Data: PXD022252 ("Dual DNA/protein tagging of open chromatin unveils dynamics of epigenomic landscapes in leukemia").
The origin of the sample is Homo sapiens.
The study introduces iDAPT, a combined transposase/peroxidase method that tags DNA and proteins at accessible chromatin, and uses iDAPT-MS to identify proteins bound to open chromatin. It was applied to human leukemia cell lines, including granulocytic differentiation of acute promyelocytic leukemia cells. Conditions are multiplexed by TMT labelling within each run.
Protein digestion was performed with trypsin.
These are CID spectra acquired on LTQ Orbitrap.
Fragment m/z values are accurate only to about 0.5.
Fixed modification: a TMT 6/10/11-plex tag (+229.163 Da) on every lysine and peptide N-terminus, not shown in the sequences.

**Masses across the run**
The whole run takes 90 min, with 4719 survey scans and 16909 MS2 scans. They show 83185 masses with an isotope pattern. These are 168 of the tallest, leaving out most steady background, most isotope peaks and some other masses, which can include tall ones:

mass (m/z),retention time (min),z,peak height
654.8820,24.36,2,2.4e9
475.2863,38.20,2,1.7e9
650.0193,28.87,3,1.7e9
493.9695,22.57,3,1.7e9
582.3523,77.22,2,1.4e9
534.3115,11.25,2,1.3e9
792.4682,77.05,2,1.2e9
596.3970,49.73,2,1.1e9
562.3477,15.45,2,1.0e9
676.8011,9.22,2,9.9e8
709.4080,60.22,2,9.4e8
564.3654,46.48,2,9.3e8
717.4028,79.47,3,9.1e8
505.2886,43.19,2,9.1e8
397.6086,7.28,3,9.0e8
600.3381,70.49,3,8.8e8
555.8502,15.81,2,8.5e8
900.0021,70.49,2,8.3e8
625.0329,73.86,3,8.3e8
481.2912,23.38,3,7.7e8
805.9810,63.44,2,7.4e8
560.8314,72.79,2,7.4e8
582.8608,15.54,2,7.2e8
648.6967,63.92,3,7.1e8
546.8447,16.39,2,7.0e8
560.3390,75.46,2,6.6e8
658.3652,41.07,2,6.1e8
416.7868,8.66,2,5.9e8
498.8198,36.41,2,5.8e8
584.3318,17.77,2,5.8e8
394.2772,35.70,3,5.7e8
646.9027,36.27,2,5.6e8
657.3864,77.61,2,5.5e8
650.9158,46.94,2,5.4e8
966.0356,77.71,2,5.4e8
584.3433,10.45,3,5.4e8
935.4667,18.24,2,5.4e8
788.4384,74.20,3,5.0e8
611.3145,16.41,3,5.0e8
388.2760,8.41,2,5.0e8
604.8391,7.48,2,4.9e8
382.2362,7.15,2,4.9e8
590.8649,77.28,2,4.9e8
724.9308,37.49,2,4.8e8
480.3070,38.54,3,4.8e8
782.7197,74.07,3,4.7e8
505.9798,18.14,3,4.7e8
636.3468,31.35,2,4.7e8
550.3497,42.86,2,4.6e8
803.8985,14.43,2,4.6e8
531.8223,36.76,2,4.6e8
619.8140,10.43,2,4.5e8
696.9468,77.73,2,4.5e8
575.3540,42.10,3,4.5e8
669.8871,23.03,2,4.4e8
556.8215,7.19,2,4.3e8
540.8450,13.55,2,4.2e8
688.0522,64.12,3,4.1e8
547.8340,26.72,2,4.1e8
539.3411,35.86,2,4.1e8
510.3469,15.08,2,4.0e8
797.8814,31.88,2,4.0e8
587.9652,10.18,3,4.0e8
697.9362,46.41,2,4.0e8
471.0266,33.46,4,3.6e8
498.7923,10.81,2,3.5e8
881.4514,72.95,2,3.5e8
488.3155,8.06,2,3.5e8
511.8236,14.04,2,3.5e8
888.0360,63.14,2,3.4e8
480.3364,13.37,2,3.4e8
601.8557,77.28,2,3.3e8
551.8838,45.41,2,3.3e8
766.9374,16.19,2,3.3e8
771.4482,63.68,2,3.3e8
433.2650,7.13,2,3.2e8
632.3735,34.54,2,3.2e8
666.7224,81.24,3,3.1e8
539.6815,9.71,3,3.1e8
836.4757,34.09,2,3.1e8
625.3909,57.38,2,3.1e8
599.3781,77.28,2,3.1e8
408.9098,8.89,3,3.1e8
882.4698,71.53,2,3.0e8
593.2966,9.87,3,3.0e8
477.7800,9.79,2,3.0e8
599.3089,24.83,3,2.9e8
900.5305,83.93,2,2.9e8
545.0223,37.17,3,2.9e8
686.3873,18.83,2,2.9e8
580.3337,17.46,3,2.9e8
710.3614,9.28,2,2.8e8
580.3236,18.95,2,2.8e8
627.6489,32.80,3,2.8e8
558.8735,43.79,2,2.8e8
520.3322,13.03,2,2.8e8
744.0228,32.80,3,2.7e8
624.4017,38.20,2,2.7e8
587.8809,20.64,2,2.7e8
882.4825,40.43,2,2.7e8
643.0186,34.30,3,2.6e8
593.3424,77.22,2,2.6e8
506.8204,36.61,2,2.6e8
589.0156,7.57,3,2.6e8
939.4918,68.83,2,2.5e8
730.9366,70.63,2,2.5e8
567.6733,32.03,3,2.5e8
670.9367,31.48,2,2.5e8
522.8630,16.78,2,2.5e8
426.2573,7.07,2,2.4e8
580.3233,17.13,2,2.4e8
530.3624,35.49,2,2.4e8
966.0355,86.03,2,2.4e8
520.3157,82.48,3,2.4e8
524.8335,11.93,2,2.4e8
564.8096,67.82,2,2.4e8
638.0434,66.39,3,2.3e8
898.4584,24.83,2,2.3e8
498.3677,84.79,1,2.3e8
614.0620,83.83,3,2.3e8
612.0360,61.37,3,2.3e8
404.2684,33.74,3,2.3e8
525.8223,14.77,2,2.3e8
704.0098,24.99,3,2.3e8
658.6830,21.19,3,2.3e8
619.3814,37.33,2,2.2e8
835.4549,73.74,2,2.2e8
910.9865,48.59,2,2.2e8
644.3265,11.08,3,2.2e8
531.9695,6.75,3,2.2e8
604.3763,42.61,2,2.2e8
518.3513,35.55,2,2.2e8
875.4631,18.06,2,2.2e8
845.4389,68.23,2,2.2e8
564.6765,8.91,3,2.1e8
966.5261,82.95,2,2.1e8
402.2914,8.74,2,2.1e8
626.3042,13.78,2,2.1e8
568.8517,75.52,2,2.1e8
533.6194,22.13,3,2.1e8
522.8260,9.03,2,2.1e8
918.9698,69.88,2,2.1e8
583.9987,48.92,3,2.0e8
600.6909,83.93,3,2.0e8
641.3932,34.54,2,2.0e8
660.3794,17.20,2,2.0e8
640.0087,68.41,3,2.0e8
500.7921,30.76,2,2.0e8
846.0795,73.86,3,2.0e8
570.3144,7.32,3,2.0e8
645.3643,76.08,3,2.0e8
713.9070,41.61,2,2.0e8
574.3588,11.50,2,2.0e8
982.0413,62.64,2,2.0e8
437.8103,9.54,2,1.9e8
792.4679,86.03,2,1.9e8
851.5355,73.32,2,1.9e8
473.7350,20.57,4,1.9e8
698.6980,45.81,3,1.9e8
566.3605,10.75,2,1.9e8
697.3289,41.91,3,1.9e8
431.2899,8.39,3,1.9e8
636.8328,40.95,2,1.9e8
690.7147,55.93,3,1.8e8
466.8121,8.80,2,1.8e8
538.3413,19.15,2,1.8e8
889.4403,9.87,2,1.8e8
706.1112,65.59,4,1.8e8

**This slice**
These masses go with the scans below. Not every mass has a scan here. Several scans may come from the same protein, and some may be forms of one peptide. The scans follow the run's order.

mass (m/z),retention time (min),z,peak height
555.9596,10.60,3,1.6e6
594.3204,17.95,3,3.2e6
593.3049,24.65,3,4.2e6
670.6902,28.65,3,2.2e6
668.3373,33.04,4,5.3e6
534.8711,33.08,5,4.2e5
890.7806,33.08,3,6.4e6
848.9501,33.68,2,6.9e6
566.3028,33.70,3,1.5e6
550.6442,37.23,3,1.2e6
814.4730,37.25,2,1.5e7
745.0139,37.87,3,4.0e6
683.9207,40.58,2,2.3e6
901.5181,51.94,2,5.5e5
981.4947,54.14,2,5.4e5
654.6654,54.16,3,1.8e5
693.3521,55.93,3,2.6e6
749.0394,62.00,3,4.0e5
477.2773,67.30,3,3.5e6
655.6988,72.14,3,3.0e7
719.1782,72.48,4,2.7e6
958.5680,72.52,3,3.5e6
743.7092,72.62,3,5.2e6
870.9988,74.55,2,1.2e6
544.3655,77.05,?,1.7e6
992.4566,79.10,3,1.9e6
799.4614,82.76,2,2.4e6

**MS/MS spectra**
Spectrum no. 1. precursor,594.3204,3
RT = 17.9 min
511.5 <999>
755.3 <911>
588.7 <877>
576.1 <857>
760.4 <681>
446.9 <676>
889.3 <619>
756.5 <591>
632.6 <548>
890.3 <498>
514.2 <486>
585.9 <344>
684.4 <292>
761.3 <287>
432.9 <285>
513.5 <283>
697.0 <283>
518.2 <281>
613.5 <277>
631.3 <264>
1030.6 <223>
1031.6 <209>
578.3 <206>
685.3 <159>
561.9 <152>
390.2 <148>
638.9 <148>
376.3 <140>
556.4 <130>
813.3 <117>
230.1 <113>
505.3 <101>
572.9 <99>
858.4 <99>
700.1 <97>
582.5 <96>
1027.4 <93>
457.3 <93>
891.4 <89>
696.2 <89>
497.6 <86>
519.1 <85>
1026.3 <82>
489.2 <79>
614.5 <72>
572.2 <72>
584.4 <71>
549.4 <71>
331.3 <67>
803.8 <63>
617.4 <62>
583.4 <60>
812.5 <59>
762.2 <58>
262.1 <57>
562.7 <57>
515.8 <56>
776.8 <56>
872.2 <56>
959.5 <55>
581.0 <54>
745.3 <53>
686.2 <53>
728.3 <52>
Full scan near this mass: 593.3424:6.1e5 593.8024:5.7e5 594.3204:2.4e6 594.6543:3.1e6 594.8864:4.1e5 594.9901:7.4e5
Candidate peptides: {"NLVGAAHEELQQSR": "99%"}
Source protein: Prelamin-A/C (LMNA, P02545)
Matched peaks: y2 +SR 262.1 | y3 +Q 390.2 | y4 +Q 518.2 | y5 +L 631.3 | y6 +E 760.4 | y7 +E 889.3 | y8 +H 1026.3 | y8^2 514.2 | y9^2 +A 549.4 | b2 +NL 457.3 | b3 +V 556.4 | b5 +GA 684.4 | b6 +A 755.3 | b7^2 +H 446.9 | b8^2 +E 511.5 | b9^2 +E 576.1 | b10^2 +L 632.6 | b11^2 +Q 696.2 | b13^2 +QS 803.8 | y11^2 or b4 613.5 | precursor-H2O^3 588.7 | y4 iso1 519.1 | b5 iso1 685.3 | y6 iso1 761.3

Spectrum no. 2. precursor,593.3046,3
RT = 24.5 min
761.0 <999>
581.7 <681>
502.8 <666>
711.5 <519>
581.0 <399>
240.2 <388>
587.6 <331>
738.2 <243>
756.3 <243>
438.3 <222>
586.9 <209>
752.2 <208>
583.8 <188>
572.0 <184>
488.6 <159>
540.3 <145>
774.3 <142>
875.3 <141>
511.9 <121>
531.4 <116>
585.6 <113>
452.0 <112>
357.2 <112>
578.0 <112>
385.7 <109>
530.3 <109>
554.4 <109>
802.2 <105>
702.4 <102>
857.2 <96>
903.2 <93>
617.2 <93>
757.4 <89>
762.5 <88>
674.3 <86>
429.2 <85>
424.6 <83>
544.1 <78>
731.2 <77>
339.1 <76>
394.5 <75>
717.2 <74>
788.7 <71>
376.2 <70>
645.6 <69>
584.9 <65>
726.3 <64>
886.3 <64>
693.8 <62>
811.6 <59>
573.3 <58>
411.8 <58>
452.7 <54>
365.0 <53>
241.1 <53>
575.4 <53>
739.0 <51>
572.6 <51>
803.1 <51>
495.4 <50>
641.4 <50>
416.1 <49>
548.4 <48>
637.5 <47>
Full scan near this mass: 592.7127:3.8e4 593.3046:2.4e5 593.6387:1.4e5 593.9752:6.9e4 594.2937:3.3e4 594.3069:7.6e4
Candidate peptides: unassigned

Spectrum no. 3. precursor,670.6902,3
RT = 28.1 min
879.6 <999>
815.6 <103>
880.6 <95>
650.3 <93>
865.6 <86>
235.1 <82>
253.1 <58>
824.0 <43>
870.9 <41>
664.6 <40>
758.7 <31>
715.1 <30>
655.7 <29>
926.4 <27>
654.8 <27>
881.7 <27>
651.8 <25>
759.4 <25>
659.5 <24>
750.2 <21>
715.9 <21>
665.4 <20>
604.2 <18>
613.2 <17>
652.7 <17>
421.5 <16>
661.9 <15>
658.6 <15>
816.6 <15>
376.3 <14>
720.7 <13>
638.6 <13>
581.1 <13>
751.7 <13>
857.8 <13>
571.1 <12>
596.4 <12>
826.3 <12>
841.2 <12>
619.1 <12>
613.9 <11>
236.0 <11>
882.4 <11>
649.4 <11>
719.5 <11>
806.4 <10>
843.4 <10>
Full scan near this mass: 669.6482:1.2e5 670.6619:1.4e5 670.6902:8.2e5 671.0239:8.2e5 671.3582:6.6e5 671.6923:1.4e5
Candidate peptides: {"EVINRPFTNESLQPH": "99%"}
Source protein: Kinesin-like protein KIF22 (KIF22, Q14807)
Matched peaks: y2 +PH 253.1 | b12^2 815.6 | b13^2 +Q 879.6 | y2-H2O 235.1

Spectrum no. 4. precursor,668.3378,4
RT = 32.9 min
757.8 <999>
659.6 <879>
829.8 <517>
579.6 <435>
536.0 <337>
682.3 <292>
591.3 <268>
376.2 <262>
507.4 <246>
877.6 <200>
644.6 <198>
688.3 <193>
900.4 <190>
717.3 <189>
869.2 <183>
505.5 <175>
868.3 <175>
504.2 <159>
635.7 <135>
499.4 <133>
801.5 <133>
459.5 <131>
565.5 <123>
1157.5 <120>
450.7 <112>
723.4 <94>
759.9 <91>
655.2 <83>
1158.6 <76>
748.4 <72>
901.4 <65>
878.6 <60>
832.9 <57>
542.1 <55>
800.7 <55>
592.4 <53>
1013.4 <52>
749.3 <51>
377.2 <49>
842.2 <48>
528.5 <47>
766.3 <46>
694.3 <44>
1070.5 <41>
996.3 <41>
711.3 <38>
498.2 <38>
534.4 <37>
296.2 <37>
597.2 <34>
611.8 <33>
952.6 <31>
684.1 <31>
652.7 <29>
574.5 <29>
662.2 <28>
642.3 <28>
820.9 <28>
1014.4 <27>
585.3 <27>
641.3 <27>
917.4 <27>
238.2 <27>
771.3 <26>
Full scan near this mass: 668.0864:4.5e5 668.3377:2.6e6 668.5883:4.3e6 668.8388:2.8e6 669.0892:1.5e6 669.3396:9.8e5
Candidate peptides: {"GPEEEEIGSPEPMAAPASASQK": "99%"}
Source protein: Kinesin-like protein KIF22 (KIF22, Q14807)
Matched peaks: y1 +K 376.2 | y2 +Q 504.2 | y3 +S 591.3 | y3^2 296.2 | y7 917.4 | y7^2 459.5 | y11^2 644.6 | y13^2 +PE 757.8 | y15^2 +GS 829.8 | b4 642.3 | b5 +E 771.3 | b7 +EI 1013.4 | b7^2 507.4 | b8 +G 1070.5 | b8^2 536.0 | b9 +S 1157.5 | b9^2 579.6 | b15^2 877.6 | b14-H2O^2 832.9 | b15-H2O^2 868.3 | b6 or y7-NH3 900.4 | y1 iso1 377.2 | y3 iso1 592.4 | b7 iso1 1014.4 | b9 iso1 1158.6

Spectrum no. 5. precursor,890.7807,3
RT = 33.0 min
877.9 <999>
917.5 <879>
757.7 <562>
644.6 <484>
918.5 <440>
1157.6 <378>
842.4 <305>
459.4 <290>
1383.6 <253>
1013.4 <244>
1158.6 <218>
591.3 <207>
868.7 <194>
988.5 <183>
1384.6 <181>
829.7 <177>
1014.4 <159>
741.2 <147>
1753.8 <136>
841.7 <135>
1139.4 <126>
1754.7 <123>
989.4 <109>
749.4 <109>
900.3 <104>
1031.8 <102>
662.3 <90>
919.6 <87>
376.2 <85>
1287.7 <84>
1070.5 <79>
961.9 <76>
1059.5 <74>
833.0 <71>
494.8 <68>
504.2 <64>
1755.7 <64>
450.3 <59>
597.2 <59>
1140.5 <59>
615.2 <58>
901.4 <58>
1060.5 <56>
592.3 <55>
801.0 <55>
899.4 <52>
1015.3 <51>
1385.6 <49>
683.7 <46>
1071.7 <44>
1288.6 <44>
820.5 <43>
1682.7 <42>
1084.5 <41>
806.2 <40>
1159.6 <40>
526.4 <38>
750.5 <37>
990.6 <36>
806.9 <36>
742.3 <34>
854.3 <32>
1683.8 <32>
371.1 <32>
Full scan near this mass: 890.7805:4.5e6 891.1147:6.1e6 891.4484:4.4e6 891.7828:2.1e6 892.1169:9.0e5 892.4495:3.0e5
Same neutral mass as scan 4, in a different charge state and at about the same time. Shared peaks include scan 4's y1, y2, y3, y7, y7^2, y11^2, y13^2 and y15^2.
Candidate peptides: {"GPEEEEIGSPEPMAAPASASQK": "99%"}
Source protein: Kinesin-like protein KIF22 (KIF22, Q14807)
Matched peaks: y1 +K 376.2 | y2 +Q 504.2 | y3 +S 591.3 | y4 +A 662.3 | y5 +S 749.4 | y7 +PA 917.5 | y7^2 459.4 | y8 +A 988.5 | y8^2 494.8 | y9 +A 1059.5 | y11 +PM 1287.7 | y11^2 644.6 | y13^2 +PE 757.7 | y14^2 +S 801.0 | y15^2 +G 829.7 | b6 900.3 | b7 +I 1013.4 | b8 +G 1070.5 | b9 +S 1157.6 | b11 +PE 1383.6 | b12^2 +P 741.2 | b13^2 +M 806.2 | b14 +A 1682.7 | b14^2 841.7 | b15 +A 1753.8 | b15^2 877.9 | b17^2 +PA 961.9 | y7-H2O 899.4 | b14-H2O^2 833.0 | y3 iso1 592.3 | y5 iso1 750.5 | b6 iso1 901.4 | y7 iso1 918.5 | y8 iso1 989.4 | b7 iso1 1014.4 | y9 iso1 1060.5 | b9 iso1 1158.6 | y11 iso1 1288.6 | b11 iso1 1384.6 | b14 iso1 1683.8 | b15 iso1 1754.7

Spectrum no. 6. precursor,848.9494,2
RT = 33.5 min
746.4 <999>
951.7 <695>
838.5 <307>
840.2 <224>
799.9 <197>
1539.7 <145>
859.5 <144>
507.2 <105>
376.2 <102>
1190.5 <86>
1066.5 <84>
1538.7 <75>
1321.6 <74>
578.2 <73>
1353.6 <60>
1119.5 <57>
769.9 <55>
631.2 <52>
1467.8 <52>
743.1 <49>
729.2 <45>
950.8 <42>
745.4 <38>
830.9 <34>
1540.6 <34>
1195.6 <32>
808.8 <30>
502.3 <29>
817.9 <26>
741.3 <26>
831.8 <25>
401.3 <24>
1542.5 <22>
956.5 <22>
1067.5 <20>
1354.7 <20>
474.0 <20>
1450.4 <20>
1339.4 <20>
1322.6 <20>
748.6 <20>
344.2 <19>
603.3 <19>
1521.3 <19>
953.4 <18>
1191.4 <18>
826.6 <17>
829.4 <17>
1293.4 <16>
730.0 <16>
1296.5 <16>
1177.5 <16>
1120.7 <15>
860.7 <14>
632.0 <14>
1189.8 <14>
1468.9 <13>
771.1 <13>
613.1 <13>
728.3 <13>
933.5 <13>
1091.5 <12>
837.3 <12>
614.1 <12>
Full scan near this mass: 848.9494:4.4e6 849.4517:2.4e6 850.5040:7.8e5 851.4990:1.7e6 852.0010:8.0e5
Candidate peptides: {"NGTEDLPYAMK": "99%"}
Source protein: Sterol-4-alpha-carboxylate 3-dehydrogenase, decarboxylating (NSDHL, Q15738)
Matched peaks: y1 +K 376.2 | y2 +M 507.2 | y3 +A 578.2 | y4 +Y 741.3 | y5 +P 838.5 | y6 +L 951.7 | y7 +D 1066.5 | y8 +E 1195.6 | y10 +GT 1353.6 | b2 +NG 401.3 | b3 +T 502.3 | b4 +E 631.2 | b5 +D 746.4 | b6 +L 859.5 | b7 +P 956.5 | b8 +Y 1119.5 | b9 +A 1190.5 | b10 +M 1321.6 | b5-NH3 729.2 | precursor-H2O^2 840.2 | b4 iso1 632.0 | b5-NH3 iso1 730.0 | y7 iso1 1067.5 | b9 iso1 1191.4 | b10 iso1 1322.6 | y10 iso1 1354.7

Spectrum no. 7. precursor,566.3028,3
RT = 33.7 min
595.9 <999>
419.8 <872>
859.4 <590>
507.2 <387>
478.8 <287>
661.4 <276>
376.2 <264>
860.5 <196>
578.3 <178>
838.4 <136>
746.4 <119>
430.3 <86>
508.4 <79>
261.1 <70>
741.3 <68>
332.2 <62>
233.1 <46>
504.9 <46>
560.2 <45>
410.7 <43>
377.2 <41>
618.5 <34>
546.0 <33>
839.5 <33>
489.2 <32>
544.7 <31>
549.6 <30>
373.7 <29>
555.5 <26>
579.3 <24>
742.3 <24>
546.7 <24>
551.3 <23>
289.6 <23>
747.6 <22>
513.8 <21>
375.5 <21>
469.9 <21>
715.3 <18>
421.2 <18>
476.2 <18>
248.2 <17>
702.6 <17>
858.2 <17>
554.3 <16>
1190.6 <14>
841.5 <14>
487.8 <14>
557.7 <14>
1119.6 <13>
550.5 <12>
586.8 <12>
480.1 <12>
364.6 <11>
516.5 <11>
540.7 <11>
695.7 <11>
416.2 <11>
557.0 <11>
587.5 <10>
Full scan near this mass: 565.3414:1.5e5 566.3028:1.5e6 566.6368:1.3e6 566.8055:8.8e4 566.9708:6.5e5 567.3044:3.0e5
The same neutral mass as scan 6, in a different charge state and at about the same time. The peaks in common include that scan's b5, b6, y1, y2, y3, y4 and y5.
Candidate peptides: {"NGTEDLPYAMK": "99%"}
Source protein: Sterol-4-alpha-carboxylate 3-dehydrogenase, decarboxylating (NSDHL, Q15738)
Matched peaks: y1 +K 376.2 | y2 +M 507.2 | y3 +A 578.3 | y3^2 289.6 | y4 +Y 741.3 | y5 +P 838.4 | y5^2 419.8 | b5 746.4 | b5^2 373.7 | b6 +L 859.4 | b6^2 430.3 | b7^2 +P 478.8 | b9^2 +YA 595.9 | b10^2 +M 661.4 | y2-H2O 489.2 | b8-H2O^2 551.3 | y1 iso1 377.2 | y2 iso1 508.4 | y3 iso1 579.3 | y4 iso1 742.3 | y5 iso1 839.5 | b6 iso1 860.5

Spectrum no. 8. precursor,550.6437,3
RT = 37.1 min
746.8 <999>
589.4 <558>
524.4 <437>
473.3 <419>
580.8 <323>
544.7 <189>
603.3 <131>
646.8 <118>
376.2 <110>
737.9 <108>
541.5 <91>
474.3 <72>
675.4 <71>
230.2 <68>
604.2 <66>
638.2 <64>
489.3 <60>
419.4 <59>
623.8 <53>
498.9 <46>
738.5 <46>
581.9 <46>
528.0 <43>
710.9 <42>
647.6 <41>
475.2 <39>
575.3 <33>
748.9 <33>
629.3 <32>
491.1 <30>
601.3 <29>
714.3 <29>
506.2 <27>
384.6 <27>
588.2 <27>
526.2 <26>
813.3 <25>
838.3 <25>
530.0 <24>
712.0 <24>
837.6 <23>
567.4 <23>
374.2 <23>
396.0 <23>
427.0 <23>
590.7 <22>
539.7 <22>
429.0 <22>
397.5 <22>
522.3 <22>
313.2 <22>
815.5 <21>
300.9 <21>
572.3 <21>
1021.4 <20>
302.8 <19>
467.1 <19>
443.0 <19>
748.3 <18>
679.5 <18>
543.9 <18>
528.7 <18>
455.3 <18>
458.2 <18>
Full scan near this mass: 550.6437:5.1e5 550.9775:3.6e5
Candidate peptides: {"AGDQLVPDNLK plus a sodium ion in place of a proton (+21.982 Da), site not determined": "90%"}
Source protein: Rab3 GTPase-activating protein catalytic subunit (RAB3GAP1, Q15042)
Matched peaks: y1 +K 376.2 | y2 +L 489.3 | y3 +N 603.3 | y5^2 +PD(+21.98) 419.4 | y8^2 +QLV 589.4 | y9^2 +D 646.8 | y10^2 +G 675.4 | b3 +AGD 473.3 | b4 +Q 601.3 | b5 +L 714.3 | b6 +V 813.3 | b8^2 +PD(+21.98) 524.4 | precursor-H2O^3 544.7 | b3 iso1 474.3 | y3 iso1 604.2

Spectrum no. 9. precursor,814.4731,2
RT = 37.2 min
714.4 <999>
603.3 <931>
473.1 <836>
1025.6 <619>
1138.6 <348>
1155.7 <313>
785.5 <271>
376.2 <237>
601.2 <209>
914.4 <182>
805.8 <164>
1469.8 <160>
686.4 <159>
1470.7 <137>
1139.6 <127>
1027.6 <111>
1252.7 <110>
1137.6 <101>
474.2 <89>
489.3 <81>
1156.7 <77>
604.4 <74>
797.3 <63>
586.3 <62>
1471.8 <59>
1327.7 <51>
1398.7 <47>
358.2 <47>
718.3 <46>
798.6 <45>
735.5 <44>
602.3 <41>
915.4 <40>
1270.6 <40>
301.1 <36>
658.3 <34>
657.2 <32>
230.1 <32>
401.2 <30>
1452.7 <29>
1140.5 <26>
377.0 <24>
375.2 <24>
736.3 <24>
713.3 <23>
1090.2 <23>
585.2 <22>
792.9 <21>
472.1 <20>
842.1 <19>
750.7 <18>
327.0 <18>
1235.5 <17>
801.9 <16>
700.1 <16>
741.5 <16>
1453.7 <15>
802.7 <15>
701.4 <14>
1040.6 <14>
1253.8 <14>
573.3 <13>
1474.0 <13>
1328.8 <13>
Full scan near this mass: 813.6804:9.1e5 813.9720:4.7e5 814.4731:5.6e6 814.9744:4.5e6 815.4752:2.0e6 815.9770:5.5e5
Against scan 8, this peptide measures about 21.98 Da lighter. Recurring here: scan 8's b3, b4, b5, y1, y2 and y3.
Candidate peptides: {"AGDQLVPDNLK": "99%"}
Source protein: Rab3 GTPase-activating protein catalytic subunit (RAB3GAP1, Q15042)
Matched peaks: y1 +K 376.2 | y2 +L 489.3 | y3 +N 603.3 | y4 +D 718.3 | y6 +VP 914.4 | y7 +L 1027.6 | y8 +Q 1155.7 | y9 +D 1270.6 | y10 +G 1327.7 | b1 +A 301.1 | b2 +G 358.2 | b3 +D 473.1 | b4 +Q 601.2 | b5 +L 714.4 | b8 +VPD 1025.6 | b9 +N 1139.6 | y3-NH3 586.3 | y8-H2O 1137.6 | y8-NH3 1138.6 | a5 686.4 | b10 or y9-H2O 1252.7 | precursor-H2O^2 805.8 | y1 iso1 377.0 | b3 iso1 474.2 | b4 iso1 602.3 | y3 iso1 604.4 | y6 iso1 915.4 | b9 iso1 1140.5 | y8 iso1 1156.7 | y10 iso1 1328.8

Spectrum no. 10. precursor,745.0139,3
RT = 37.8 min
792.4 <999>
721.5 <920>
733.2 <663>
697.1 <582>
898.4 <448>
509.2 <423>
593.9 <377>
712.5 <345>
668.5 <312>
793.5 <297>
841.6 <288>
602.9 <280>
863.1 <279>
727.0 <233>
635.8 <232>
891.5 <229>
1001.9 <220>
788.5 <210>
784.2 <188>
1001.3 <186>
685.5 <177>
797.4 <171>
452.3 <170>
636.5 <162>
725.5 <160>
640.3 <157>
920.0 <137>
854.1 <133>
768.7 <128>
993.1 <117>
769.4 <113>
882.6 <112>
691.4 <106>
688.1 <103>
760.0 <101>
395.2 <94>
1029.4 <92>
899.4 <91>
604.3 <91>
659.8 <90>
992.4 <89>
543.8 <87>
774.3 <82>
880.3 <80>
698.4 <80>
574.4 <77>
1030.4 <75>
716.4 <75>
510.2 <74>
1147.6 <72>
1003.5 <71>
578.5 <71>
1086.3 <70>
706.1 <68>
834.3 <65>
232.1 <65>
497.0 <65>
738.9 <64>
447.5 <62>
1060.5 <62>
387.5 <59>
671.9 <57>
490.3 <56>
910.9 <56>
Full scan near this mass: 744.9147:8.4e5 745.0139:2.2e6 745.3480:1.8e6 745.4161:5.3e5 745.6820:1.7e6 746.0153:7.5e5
Candidate peptides: {"FLNSTPGGGSGMGGSGMGGYGR": "99%"}
Source protein: Heterogeneous nuclear ribonucleoprotein H3 (HNRNPH3, P31942)
Matched peaks: y2 +GR 232.1 | y3 +Y 395.2 | y4 +G 452.3 | y5 +G 509.2 | y6 +M 640.3 | y8 +SG 784.2 | y10 +GG 898.4 | y11 +M 1029.4 | y12 +G 1086.3 | y12^2 543.8 | y17^2 721.5 | b2 +FL 490.3 | b3 +N 604.3 | b4 +S 691.4 | b5 +T 792.4 | b8 +PGG 1003.5 | b9 +G 1060.5 | b10 +S 1147.6 | b11^2 +G 602.9 | b12^2 +M 668.5 | b14^2 +GG 725.5 | b15^2 +S 768.7 | b16^2 +G 797.4 | b17^2 +M 863.1 | b18^2 +G 891.5 | b20^2 +GY 1001.9 | y10-H2O 880.3 | y17-H2O^2 712.5 | b11-H2O^2 593.9 | b13-H2O^2 688.1 | b14-H2O^2 716.4 | b15-H2O^2 760.0 | b16-H2O^2 788.5 | b17-H2O^2 854.1 | b18-H2O^2 882.6 | b19-H2O^2 910.9 | y7 or b13^2 697.1 | b19^2 or y21-H2O^2 920.0 | y5 iso1 510.2 | b5 iso1 793.5 | y10 iso1 899.4 | y11 iso1 1030.4

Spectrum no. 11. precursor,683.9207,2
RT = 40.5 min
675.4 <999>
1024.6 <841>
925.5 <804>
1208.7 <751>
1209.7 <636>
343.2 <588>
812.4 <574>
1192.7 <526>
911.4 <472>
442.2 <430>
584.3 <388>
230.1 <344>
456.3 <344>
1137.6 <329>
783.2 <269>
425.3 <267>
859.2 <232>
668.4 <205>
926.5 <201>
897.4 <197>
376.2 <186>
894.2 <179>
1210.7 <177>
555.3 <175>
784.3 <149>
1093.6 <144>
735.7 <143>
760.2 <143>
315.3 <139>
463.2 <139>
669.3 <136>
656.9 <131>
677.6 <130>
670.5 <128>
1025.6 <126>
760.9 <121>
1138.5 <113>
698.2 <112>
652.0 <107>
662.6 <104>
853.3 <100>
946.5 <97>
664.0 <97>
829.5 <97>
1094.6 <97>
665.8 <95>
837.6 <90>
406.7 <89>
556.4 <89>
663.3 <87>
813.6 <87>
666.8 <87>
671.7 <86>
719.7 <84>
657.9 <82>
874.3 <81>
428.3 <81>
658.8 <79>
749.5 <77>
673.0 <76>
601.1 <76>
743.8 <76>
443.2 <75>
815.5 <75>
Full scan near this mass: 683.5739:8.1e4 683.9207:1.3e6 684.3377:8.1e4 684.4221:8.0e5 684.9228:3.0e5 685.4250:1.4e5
Candidate peptides: {"LLQNNLPAVR": "99%"}
Source protein: T-complex protein 1 subunit epsilon (CCT5, P48643)
Matched peaks: y4 442.2 | y5 +L 555.3 | y6 +N 669.3 | y8 +QN 911.4 | y9 +L 1024.6 | b1 +L 343.2 | b2 +L 456.3 | b3 +Q 584.3 | b5 +NN 812.4 | b6 +L 925.5 | b8 +PA 1093.6 | b9 +V 1192.7 | y4-NH3 425.3 | a1 315.3 | a2 428.3 | y4 iso1 443.2 | b5 iso1 813.6 | b6 iso1 926.5 | y9 iso1 1025.6 | b8 iso1 1094.6

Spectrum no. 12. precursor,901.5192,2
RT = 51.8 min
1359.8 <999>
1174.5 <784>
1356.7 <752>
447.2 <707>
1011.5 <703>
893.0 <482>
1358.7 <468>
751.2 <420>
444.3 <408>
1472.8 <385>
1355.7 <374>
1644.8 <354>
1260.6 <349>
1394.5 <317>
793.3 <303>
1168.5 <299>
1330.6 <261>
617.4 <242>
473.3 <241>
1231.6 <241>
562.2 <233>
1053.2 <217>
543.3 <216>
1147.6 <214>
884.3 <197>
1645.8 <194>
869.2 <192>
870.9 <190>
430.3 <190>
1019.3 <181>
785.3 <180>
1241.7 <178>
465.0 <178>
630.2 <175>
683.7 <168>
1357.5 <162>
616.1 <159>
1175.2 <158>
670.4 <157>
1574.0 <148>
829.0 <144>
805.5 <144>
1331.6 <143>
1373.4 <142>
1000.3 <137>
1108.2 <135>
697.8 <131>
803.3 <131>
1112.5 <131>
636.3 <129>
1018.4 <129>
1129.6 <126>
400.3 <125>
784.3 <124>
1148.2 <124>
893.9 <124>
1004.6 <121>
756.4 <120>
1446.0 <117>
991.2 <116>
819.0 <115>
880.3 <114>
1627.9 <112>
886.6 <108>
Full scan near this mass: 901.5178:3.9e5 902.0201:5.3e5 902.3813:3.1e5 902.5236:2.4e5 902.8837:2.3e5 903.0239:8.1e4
Candidate peptides: {"TLPENLTLEDAK": "90%"}
Source protein: Histone acetyltransferase KAT2A (KAT2A, Q92830)
Matched peaks: y2 +AK 447.2 | y3 +D 562.2 | y10 1358.7 | b2 +TL 444.3 | b4 +PE 670.4 | b5 +N 784.3 | b10 1355.7 | y2-NH3 430.3 | a5 756.4

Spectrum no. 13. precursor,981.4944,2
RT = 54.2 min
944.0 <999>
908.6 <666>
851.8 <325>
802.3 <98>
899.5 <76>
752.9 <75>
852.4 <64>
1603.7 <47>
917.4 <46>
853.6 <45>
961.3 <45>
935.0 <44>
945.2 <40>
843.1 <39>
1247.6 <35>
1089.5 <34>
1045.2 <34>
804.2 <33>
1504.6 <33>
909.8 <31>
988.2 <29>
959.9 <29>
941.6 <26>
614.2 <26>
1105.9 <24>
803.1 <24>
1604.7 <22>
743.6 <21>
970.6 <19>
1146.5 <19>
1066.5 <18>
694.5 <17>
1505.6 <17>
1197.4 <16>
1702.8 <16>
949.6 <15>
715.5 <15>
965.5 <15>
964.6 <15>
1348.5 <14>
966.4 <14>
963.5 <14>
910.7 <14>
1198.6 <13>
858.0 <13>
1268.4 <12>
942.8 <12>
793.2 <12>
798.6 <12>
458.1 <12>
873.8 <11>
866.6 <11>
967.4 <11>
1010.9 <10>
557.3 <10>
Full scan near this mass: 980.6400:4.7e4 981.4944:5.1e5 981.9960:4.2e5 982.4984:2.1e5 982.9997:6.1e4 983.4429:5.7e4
Candidate peptides: {"SQDDEIGDGTTGVVVLAG": "90%"}
Source protein: T-complex protein 1 subunit epsilon (CCT5, P48643)
Matched peaks: y6 557.3 | y7 +G 614.2 | b5 804.2 | b6 +I 917.4 | b8 +GD 1089.5 | b10 +GT 1247.6 | b13 +TGV 1504.6 | b14 +V 1603.7 | b14^2 802.3 | b15 +V 1702.8 | b6-H2O 899.5 | b13 iso1 1505.6 | b14 iso1 1604.7

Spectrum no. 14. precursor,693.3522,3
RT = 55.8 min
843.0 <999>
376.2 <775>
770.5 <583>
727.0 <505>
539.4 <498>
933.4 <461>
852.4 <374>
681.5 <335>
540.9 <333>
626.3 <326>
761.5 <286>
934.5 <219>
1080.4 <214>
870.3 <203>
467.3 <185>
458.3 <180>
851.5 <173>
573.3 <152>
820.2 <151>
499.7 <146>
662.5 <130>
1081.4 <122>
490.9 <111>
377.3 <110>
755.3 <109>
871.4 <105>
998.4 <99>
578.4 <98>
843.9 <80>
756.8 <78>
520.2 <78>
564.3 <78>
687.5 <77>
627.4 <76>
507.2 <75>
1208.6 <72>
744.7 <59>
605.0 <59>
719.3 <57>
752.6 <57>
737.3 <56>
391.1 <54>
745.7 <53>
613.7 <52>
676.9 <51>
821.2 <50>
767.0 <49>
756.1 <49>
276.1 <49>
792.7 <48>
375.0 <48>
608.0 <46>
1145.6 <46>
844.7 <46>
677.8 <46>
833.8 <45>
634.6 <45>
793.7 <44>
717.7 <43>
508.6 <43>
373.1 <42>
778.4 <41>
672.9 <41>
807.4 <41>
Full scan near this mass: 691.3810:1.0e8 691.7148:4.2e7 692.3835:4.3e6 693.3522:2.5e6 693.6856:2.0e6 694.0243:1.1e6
Candidate peptides: {"YNPDTLFQDESYK": "99%"}
Source protein: Chromodomain-helicase-DNA-binding protein 8 (CHD8, Q9HCK8)
Matched peaks: y1 +K 376.2 | y2 +Y 539.4 | y3 +S 626.3 | y4 +E 755.3 | y5 +D 870.3 | y6 +Q 998.4 | y6^2 499.7 | y7 +F 1145.6 | y7^2 573.3 | b2 +YN 507.2 | b4 +PD 719.3 | b5 +T 820.2 | b6 +L 933.4 | b6^2 467.3 | b7 +F 1080.4 | b7^2 540.9 | b8 +Q 1208.6 | b9^2 +D 662.5 | b10^2 +E 727.0 | b11^2 +S 770.5 | y4-H2O 737.3 | y6-H2O^2 490.9 | b6-H2O^2 458.3 | b10-H2O^2 717.7 | b11-H2O^2 761.5 | b12-H2O^2 or y12^2 843.0 | y1 iso1 377.3 | y3 iso1 627.4 | y4 iso1 756.1 | b5 iso1 821.2 | y5 iso1 871.4 | b6 iso1 934.5 | b7 iso1 1081.4

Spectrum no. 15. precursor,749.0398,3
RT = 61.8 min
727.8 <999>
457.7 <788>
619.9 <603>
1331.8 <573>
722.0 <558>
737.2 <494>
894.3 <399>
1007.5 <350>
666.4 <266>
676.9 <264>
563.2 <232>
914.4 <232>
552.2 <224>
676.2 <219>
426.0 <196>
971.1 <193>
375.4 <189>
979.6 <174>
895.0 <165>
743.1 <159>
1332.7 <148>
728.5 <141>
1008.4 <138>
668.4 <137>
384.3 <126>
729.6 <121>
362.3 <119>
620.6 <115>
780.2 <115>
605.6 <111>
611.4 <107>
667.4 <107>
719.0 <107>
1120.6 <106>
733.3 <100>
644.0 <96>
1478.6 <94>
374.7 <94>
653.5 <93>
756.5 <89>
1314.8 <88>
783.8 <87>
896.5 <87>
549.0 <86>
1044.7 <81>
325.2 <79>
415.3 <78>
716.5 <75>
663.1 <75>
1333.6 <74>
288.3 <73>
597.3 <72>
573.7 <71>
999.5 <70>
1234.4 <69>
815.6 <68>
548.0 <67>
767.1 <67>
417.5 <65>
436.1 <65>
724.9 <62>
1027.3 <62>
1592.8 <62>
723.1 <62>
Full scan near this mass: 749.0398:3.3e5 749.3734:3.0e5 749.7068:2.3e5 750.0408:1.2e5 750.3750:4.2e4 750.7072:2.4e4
Candidate peptides: {"GAGHTNM(+15.99)PNLLNTMMELR": "99%"}
Source protein: Chromodomain-helicase-DNA-binding protein 8 (CHD8, Q9HCK8)
Matched peaks: y2 +LR 288.3 | y4 +ME 548.0 | y6 +TM 780.2 | y7 +N 894.3 | y8 +L 1007.5 | y9 +L 1120.6 | y10 +N 1234.4 | y11 +P 1331.8 | y11^2 666.4 | y12 +M(+15.99) 1478.6 | y13 +N 1592.8 | b3 +GAG 415.3 | b4 +H 552.2 | b6 +TN 767.1 | b6^2 384.3 | b7 +M(+15.99) 914.4 | b7^2 457.7 | b9^2 +PN 563.2 | b10^2 +L 619.9 | b11^2 +L 676.2 | b12^2 +N 733.3 | b13^2 +T 783.8 | b16^2 +MME 979.6 | precursor-H2O^3 743.1 | y8 iso1 1008.4 | y11 iso1 1332.7

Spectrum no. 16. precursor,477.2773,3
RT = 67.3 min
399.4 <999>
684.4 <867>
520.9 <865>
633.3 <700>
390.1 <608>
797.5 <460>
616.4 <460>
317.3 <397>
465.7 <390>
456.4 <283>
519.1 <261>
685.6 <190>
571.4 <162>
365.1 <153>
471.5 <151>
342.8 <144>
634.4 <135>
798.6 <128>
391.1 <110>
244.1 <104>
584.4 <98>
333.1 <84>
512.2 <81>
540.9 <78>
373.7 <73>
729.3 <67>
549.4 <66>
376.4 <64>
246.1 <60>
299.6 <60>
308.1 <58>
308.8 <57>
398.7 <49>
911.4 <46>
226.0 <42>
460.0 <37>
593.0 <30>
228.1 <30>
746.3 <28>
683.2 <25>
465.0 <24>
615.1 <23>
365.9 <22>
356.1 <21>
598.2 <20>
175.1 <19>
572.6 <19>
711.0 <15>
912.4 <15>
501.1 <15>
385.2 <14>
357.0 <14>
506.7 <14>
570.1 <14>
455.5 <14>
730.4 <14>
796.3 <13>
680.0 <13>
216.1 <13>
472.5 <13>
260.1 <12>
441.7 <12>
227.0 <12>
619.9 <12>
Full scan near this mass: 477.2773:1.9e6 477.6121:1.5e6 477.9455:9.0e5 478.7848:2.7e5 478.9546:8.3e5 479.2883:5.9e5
Candidate peptides: {"ILDLLNEGSAR": "99%"}
Source protein: Kinesin-like protein KIF22 (KIF22, Q14807)
Matched peaks: y2 +AR 246.1 | y3 +S 333.1 | y4 +G 390.1 | y5 +E 519.1 | y6 +N 633.3 | y6^2 317.3 | y7 +L 746.3 | y7^2 373.7 | b3 +ILD 571.4 | b4 +L 684.4 | b4^2 342.8 | b5 +L 797.5 | b5^2 399.4 | b6 +N 911.4 | b7^2 +E 520.9 | b8^2 +G 549.4 | b9^2 +S 593.0 | y2-H2O 228.1 | y6-H2O^2 308.1 | y7-NH3 729.3 | y7-NH3^2 or y7-H2O^2 365.1 | b2 or b6^2 456.4 | precursor-H2O^3 471.5 | y4 iso1 391.1 | y6 iso1 634.4 | b4 iso1 685.6 | y7-NH3 iso1 730.4 | b5 iso1 798.6 | b6 iso1 912.4

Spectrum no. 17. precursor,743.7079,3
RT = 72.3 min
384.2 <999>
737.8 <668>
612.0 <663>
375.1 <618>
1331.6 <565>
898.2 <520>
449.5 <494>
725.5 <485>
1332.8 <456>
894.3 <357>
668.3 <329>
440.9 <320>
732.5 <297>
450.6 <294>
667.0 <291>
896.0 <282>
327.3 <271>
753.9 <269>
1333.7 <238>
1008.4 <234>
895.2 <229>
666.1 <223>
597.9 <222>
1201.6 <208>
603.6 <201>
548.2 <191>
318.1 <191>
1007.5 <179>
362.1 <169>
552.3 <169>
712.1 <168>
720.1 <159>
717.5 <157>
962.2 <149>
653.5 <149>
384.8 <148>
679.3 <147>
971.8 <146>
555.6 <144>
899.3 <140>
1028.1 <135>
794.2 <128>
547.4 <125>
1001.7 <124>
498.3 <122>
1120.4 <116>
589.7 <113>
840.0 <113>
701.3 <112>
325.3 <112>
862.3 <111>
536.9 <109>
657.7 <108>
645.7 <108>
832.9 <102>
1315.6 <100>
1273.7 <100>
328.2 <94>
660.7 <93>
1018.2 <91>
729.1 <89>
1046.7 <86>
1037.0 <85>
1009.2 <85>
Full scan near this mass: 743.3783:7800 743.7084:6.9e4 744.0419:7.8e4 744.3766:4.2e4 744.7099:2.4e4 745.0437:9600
Against scan 15, the neutral mass is about 16.00 Da lighter. The peaks in common include that scan's b4, b6^2, y4, y7, y8, y9, y11 and y11^2. Moved by the same mass, divided by the ion's charge: that scan's b7 to 898.2, b7^2 to 449.5, b9^2 to 555.6, b10^2 to 612.0, b11^2 to 668.3.
Candidate peptides: {"GAGHTNMPNLLNTMMELR": "99%"}
Source protein: Chromodomain-helicase-DNA-binding protein 8 (CHD8, Q9HCK8)
Matched peaks: y4 548.2 | y5 +M 679.3 | y7 +NT 894.3 | y8 +L 1007.5 | y9 +L 1120.4 | y11 +PN 1331.6 | y11^2 666.1 | b4 552.3 | b5 +T 653.5 | b5^2 327.3 | b6^2 +N 384.2 | b7 +M 898.2 | b7^2 449.5 | b8^2 +P 498.3 | b9^2 +N 555.6 | b10^2 +L 612.0 | b11^2 +L 668.3 | b12^2 +N 725.5 | b17^2 1028.1 | y17^2 or b16^2 971.8 | precursor-H2O^3 737.8 | y7 iso1 895.2 | b7 iso1 899.3 | y11 iso1 1332.8

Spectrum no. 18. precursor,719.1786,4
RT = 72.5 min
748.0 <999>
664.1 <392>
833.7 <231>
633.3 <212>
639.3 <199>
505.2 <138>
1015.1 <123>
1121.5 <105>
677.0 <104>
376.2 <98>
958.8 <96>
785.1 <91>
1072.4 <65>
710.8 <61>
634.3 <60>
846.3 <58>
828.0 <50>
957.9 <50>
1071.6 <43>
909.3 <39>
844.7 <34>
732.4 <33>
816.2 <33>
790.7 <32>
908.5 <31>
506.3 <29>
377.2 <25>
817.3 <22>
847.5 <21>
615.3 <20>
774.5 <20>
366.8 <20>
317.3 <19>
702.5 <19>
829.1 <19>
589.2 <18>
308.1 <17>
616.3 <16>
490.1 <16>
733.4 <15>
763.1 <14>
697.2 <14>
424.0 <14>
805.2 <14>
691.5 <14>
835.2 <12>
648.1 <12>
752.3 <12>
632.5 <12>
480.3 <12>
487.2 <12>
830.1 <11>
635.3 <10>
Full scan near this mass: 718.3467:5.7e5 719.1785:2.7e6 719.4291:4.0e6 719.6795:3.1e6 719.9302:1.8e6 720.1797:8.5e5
Candidate peptides: {"AIELEAIKPTYQVLNVQEK": "99%"}
Source protein: Nostrin (NOSTRIN, Q8IVI9)
Matched peaks: y1 +K 376.2 | y2 +E 505.2 | y3 +Q 633.3 | y4 +V 732.4 | y5 +N 846.3 | y11^2 774.5 | b8^2 664.1 | b12^2 908.5 | b13^2 +V 957.9 | b14^2 +L 1015.1 | b15^2 +N 1071.6 | b16^2 +V 1121.5 | y3-H2O 615.3 | b4-NH3 639.3 | y1 iso1 377.2 | y2 iso1 506.3 | y3 iso1 634.3 | y4 iso1 733.4 | y5 iso1 847.5

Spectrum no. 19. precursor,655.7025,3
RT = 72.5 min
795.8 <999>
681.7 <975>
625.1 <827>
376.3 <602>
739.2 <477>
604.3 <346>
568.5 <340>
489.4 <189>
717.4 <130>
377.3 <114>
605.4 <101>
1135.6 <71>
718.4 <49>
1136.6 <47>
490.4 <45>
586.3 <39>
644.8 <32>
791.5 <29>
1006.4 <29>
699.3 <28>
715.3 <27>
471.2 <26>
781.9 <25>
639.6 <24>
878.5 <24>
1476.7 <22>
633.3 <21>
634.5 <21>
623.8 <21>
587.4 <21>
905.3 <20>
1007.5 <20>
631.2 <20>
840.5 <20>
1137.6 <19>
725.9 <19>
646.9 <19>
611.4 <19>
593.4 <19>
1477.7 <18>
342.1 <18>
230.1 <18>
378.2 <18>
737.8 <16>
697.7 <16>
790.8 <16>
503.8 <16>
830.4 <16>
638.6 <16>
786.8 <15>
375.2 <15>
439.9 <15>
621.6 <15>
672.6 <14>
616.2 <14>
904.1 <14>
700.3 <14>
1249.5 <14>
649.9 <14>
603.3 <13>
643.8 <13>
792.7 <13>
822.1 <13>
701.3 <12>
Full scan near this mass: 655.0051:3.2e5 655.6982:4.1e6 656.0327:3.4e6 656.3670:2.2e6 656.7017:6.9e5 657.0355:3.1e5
Candidate peptides: {"QLDEYQELLDIK": "99%"}
Source protein: Prelamin-A/C (LMNA, P02545)
Matched peaks: y1 +K 376.3 | y2 +I 489.4 | y3 +D 604.3 | y4 +L 717.4 | b4 715.3 | b5 +Y 878.5 | b6 +Q 1006.4 | b7 +E 1135.6 | b7^2 568.5 | b8^2 +L 625.1 | b9^2 +L 681.7 | b10 +D 1476.7 | b10^2 739.2 | b11^2 +I 795.8 | y1 iso1 377.3 | y2 iso1 490.4 | y3 iso1 605.4 | y4 iso1 718.4 | b6 iso1 1007.5 | b7 iso1 1136.6 | b10 iso1 1477.7

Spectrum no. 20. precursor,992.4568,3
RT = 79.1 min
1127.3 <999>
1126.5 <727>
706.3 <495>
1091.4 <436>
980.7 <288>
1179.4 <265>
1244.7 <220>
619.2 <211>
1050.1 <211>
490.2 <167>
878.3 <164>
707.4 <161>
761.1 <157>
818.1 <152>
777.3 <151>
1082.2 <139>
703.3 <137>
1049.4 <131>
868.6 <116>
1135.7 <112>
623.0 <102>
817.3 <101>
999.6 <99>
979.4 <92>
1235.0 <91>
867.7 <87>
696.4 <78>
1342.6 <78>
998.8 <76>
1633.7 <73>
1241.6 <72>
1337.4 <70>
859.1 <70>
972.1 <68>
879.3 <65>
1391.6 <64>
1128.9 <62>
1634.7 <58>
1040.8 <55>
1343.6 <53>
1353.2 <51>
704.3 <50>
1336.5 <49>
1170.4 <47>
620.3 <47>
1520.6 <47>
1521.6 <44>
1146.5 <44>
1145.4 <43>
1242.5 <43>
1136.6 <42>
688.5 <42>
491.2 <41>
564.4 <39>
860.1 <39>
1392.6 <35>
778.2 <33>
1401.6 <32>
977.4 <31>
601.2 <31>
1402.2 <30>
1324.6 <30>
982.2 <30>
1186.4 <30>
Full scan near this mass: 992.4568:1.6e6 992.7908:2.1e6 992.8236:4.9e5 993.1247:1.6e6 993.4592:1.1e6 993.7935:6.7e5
Candidate peptides: {"AADSEPESEVFEITDFTTASEWER": "99%"}
Source protein: Rab3 GTPase-activating protein catalytic subunit (RAB3GAP1, Q15042)
Matched peaks: y3 +WER 490.2 | y4 +E 619.2 | y5 +S 706.3 | y6 +A 777.3 | y7 +T 878.3 | y8 +T 979.4 | y9 +F 1126.5 | y10 +D 1241.6 | y11 +T 1342.6 | y16^2 980.7 | b5 703.3 | b9 1145.4 | b10^2 +V 623.0 | b11 +F 1391.6 | b12 +E 1520.6 | b12^2 761.1 | b13 +I 1633.7 | b13^2 817.3 | b14^2 +T 867.7 | b17^2 +DFT 1049.4 | b19^2 +TA 1135.7 | b20^2 +S 1179.4 | b22^2 +EW 1336.5 | y4-H2O 601.2 | y11-H2O 1324.6 | b18-H2O^2 1091.4 | b21-H2O^2 or b21-NH3^2 1235.0 | y3 iso1 491.2 | y4 iso1 620.3 | b5 iso1 704.3 | y5 iso1 707.4 | y6 iso1 778.2 | y7 iso1 879.3 | y10 iso1 1242.5 | y11 iso1 1343.6 | b11 iso1 1392.6 | b12 iso1 1521.6 | b13 iso1 1634.7

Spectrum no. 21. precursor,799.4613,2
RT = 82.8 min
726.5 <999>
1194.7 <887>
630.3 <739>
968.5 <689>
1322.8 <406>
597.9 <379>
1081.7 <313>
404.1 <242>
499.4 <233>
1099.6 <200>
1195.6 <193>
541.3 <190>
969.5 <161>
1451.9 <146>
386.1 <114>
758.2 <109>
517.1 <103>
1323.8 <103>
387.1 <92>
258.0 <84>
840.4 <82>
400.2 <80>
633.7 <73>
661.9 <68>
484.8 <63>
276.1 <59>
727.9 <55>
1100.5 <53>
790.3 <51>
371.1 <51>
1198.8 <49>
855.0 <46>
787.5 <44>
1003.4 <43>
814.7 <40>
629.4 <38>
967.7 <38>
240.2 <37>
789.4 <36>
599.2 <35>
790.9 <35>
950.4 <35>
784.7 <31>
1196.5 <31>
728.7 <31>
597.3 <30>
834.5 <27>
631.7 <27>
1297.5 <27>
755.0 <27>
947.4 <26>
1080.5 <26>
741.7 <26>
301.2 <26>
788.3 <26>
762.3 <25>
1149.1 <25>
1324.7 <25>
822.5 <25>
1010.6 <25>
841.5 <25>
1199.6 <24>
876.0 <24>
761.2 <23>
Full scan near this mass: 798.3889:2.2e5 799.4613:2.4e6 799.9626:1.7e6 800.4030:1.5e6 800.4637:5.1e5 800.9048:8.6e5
Candidate peptides: {"AVVMPLQLIQEQ": "99%"}
Source protein: Kinesin-like protein KIF22 (KIF22, Q14807)
Matched peaks: y2 +EQ 276.1 | y3 +Q 404.1 | y4 +I 517.1 | y8 968.5 | y9 +M 1099.6 | b1 +A 301.2 | b2 +V 400.2 | b3 +V 499.4 | b6 +MPL 840.4 | b8 +QL 1081.7 | b9 +I 1194.7 | b10 +Q 1322.8 | b11 +E 1451.9 | y2-H2O 258.0 | y3-H2O 386.1 | b6-H2O 822.5 | y5 or b4 630.3 | b6 iso1 841.5 | y8 iso1 969.5 | y9 iso1 1100.5 | b9 iso1 1195.6 | b10 iso1 1323.8

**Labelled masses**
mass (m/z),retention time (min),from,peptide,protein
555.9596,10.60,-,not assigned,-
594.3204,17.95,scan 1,NLVGAAHEELQQSR,LMNA
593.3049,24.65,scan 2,not assigned,-
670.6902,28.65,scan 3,EVINRPFTNESLQPH,KIF22
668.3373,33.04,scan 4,GPEEEEIGSPEPMAAPASASQK,KIF22
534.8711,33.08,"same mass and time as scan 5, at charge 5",GPEEEEIGSPEPMAAPASASQK,KIF22
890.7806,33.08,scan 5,GPEEEEIGSPEPMAAPASASQK,KIF22
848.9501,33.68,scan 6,NGTEDLPYAMK,NSDHL
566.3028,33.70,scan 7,NGTEDLPYAMK,NSDHL
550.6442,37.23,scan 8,"AGDQLVPDNLK, carrying a sodium ion in place of a proton (+21.982 Da) at an undetermined site",RAB3GAP1
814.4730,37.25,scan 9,AGDQLVPDNLK,RAB3GAP1
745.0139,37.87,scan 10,FLNSTPGGGSGMGGSGMGGYGR,HNRNPH3
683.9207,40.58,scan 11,LLQNNLPAVR,CCT5
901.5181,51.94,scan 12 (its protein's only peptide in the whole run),TLPENLTLEDAK,KAT2A (rests on one peptide)
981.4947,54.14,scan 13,SQDDEIGDGTTGVVVLAG,CCT5
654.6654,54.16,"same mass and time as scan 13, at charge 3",SQDDEIGDGTTGVVVLAG,CCT5
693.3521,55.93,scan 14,YNPDTLFQDESYK,CHD8
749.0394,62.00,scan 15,GAGHTNM(+15.99)PNLLNTMMELR,CHD8
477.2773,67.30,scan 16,ILDLLNEGSAR,KIF22
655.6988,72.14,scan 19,QLDEYQELLDIK,LMNA
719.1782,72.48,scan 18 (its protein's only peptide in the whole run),AIELEAIKPTYQVLNVQEK,NOSTRIN (rests on one peptide)
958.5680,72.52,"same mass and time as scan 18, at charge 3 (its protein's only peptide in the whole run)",AIELEAIKPTYQVLNVQEK,NOSTRIN (rests on one peptide)
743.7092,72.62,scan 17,GAGHTNMPNLLNTMMELR,CHD8
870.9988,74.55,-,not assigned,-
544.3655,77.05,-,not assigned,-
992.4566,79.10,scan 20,AADSEPESEVFEITDFTTASEWER,RAB3GAP1
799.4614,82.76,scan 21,AVVMPLQLIQEQ,KIF22

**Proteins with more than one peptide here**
- Scans 1 and 19: 2 peptides of Prelamin-A/C (LMNA, P02545). These scans cover residues 283-296 and 355-366 of its 664 residues.
- Scans 3, 4, 5, 16 and 21: 4 peptides of Kinesin-like protein KIF22 (KIF22, Q14807). These scans cover residues 367-381, 404-425, 529-540 and 592-602 of its 665 residues.
- Scans 8, 9 and 20: 2 peptides of Rab3 GTPase-activating protein catalytic subunit (RAB3GAP1, Q15042). These scans cover residues 2-25 and 552-562 of its 981 residues.
- Scans 11 and 13: 2 peptides of T-complex protein 1 subunit epsilon (CCT5, P48643). These scans cover residues 97-114 and 314-323 of its 541 residues.
- Scans 14, 15 and 17: 2 peptides of Chromodomain-helicase-DNA-binding protein 8 (CHD8, Q9HCK8). These scans cover residues 1075-1092 and 1555-1567 of its 2581 residues.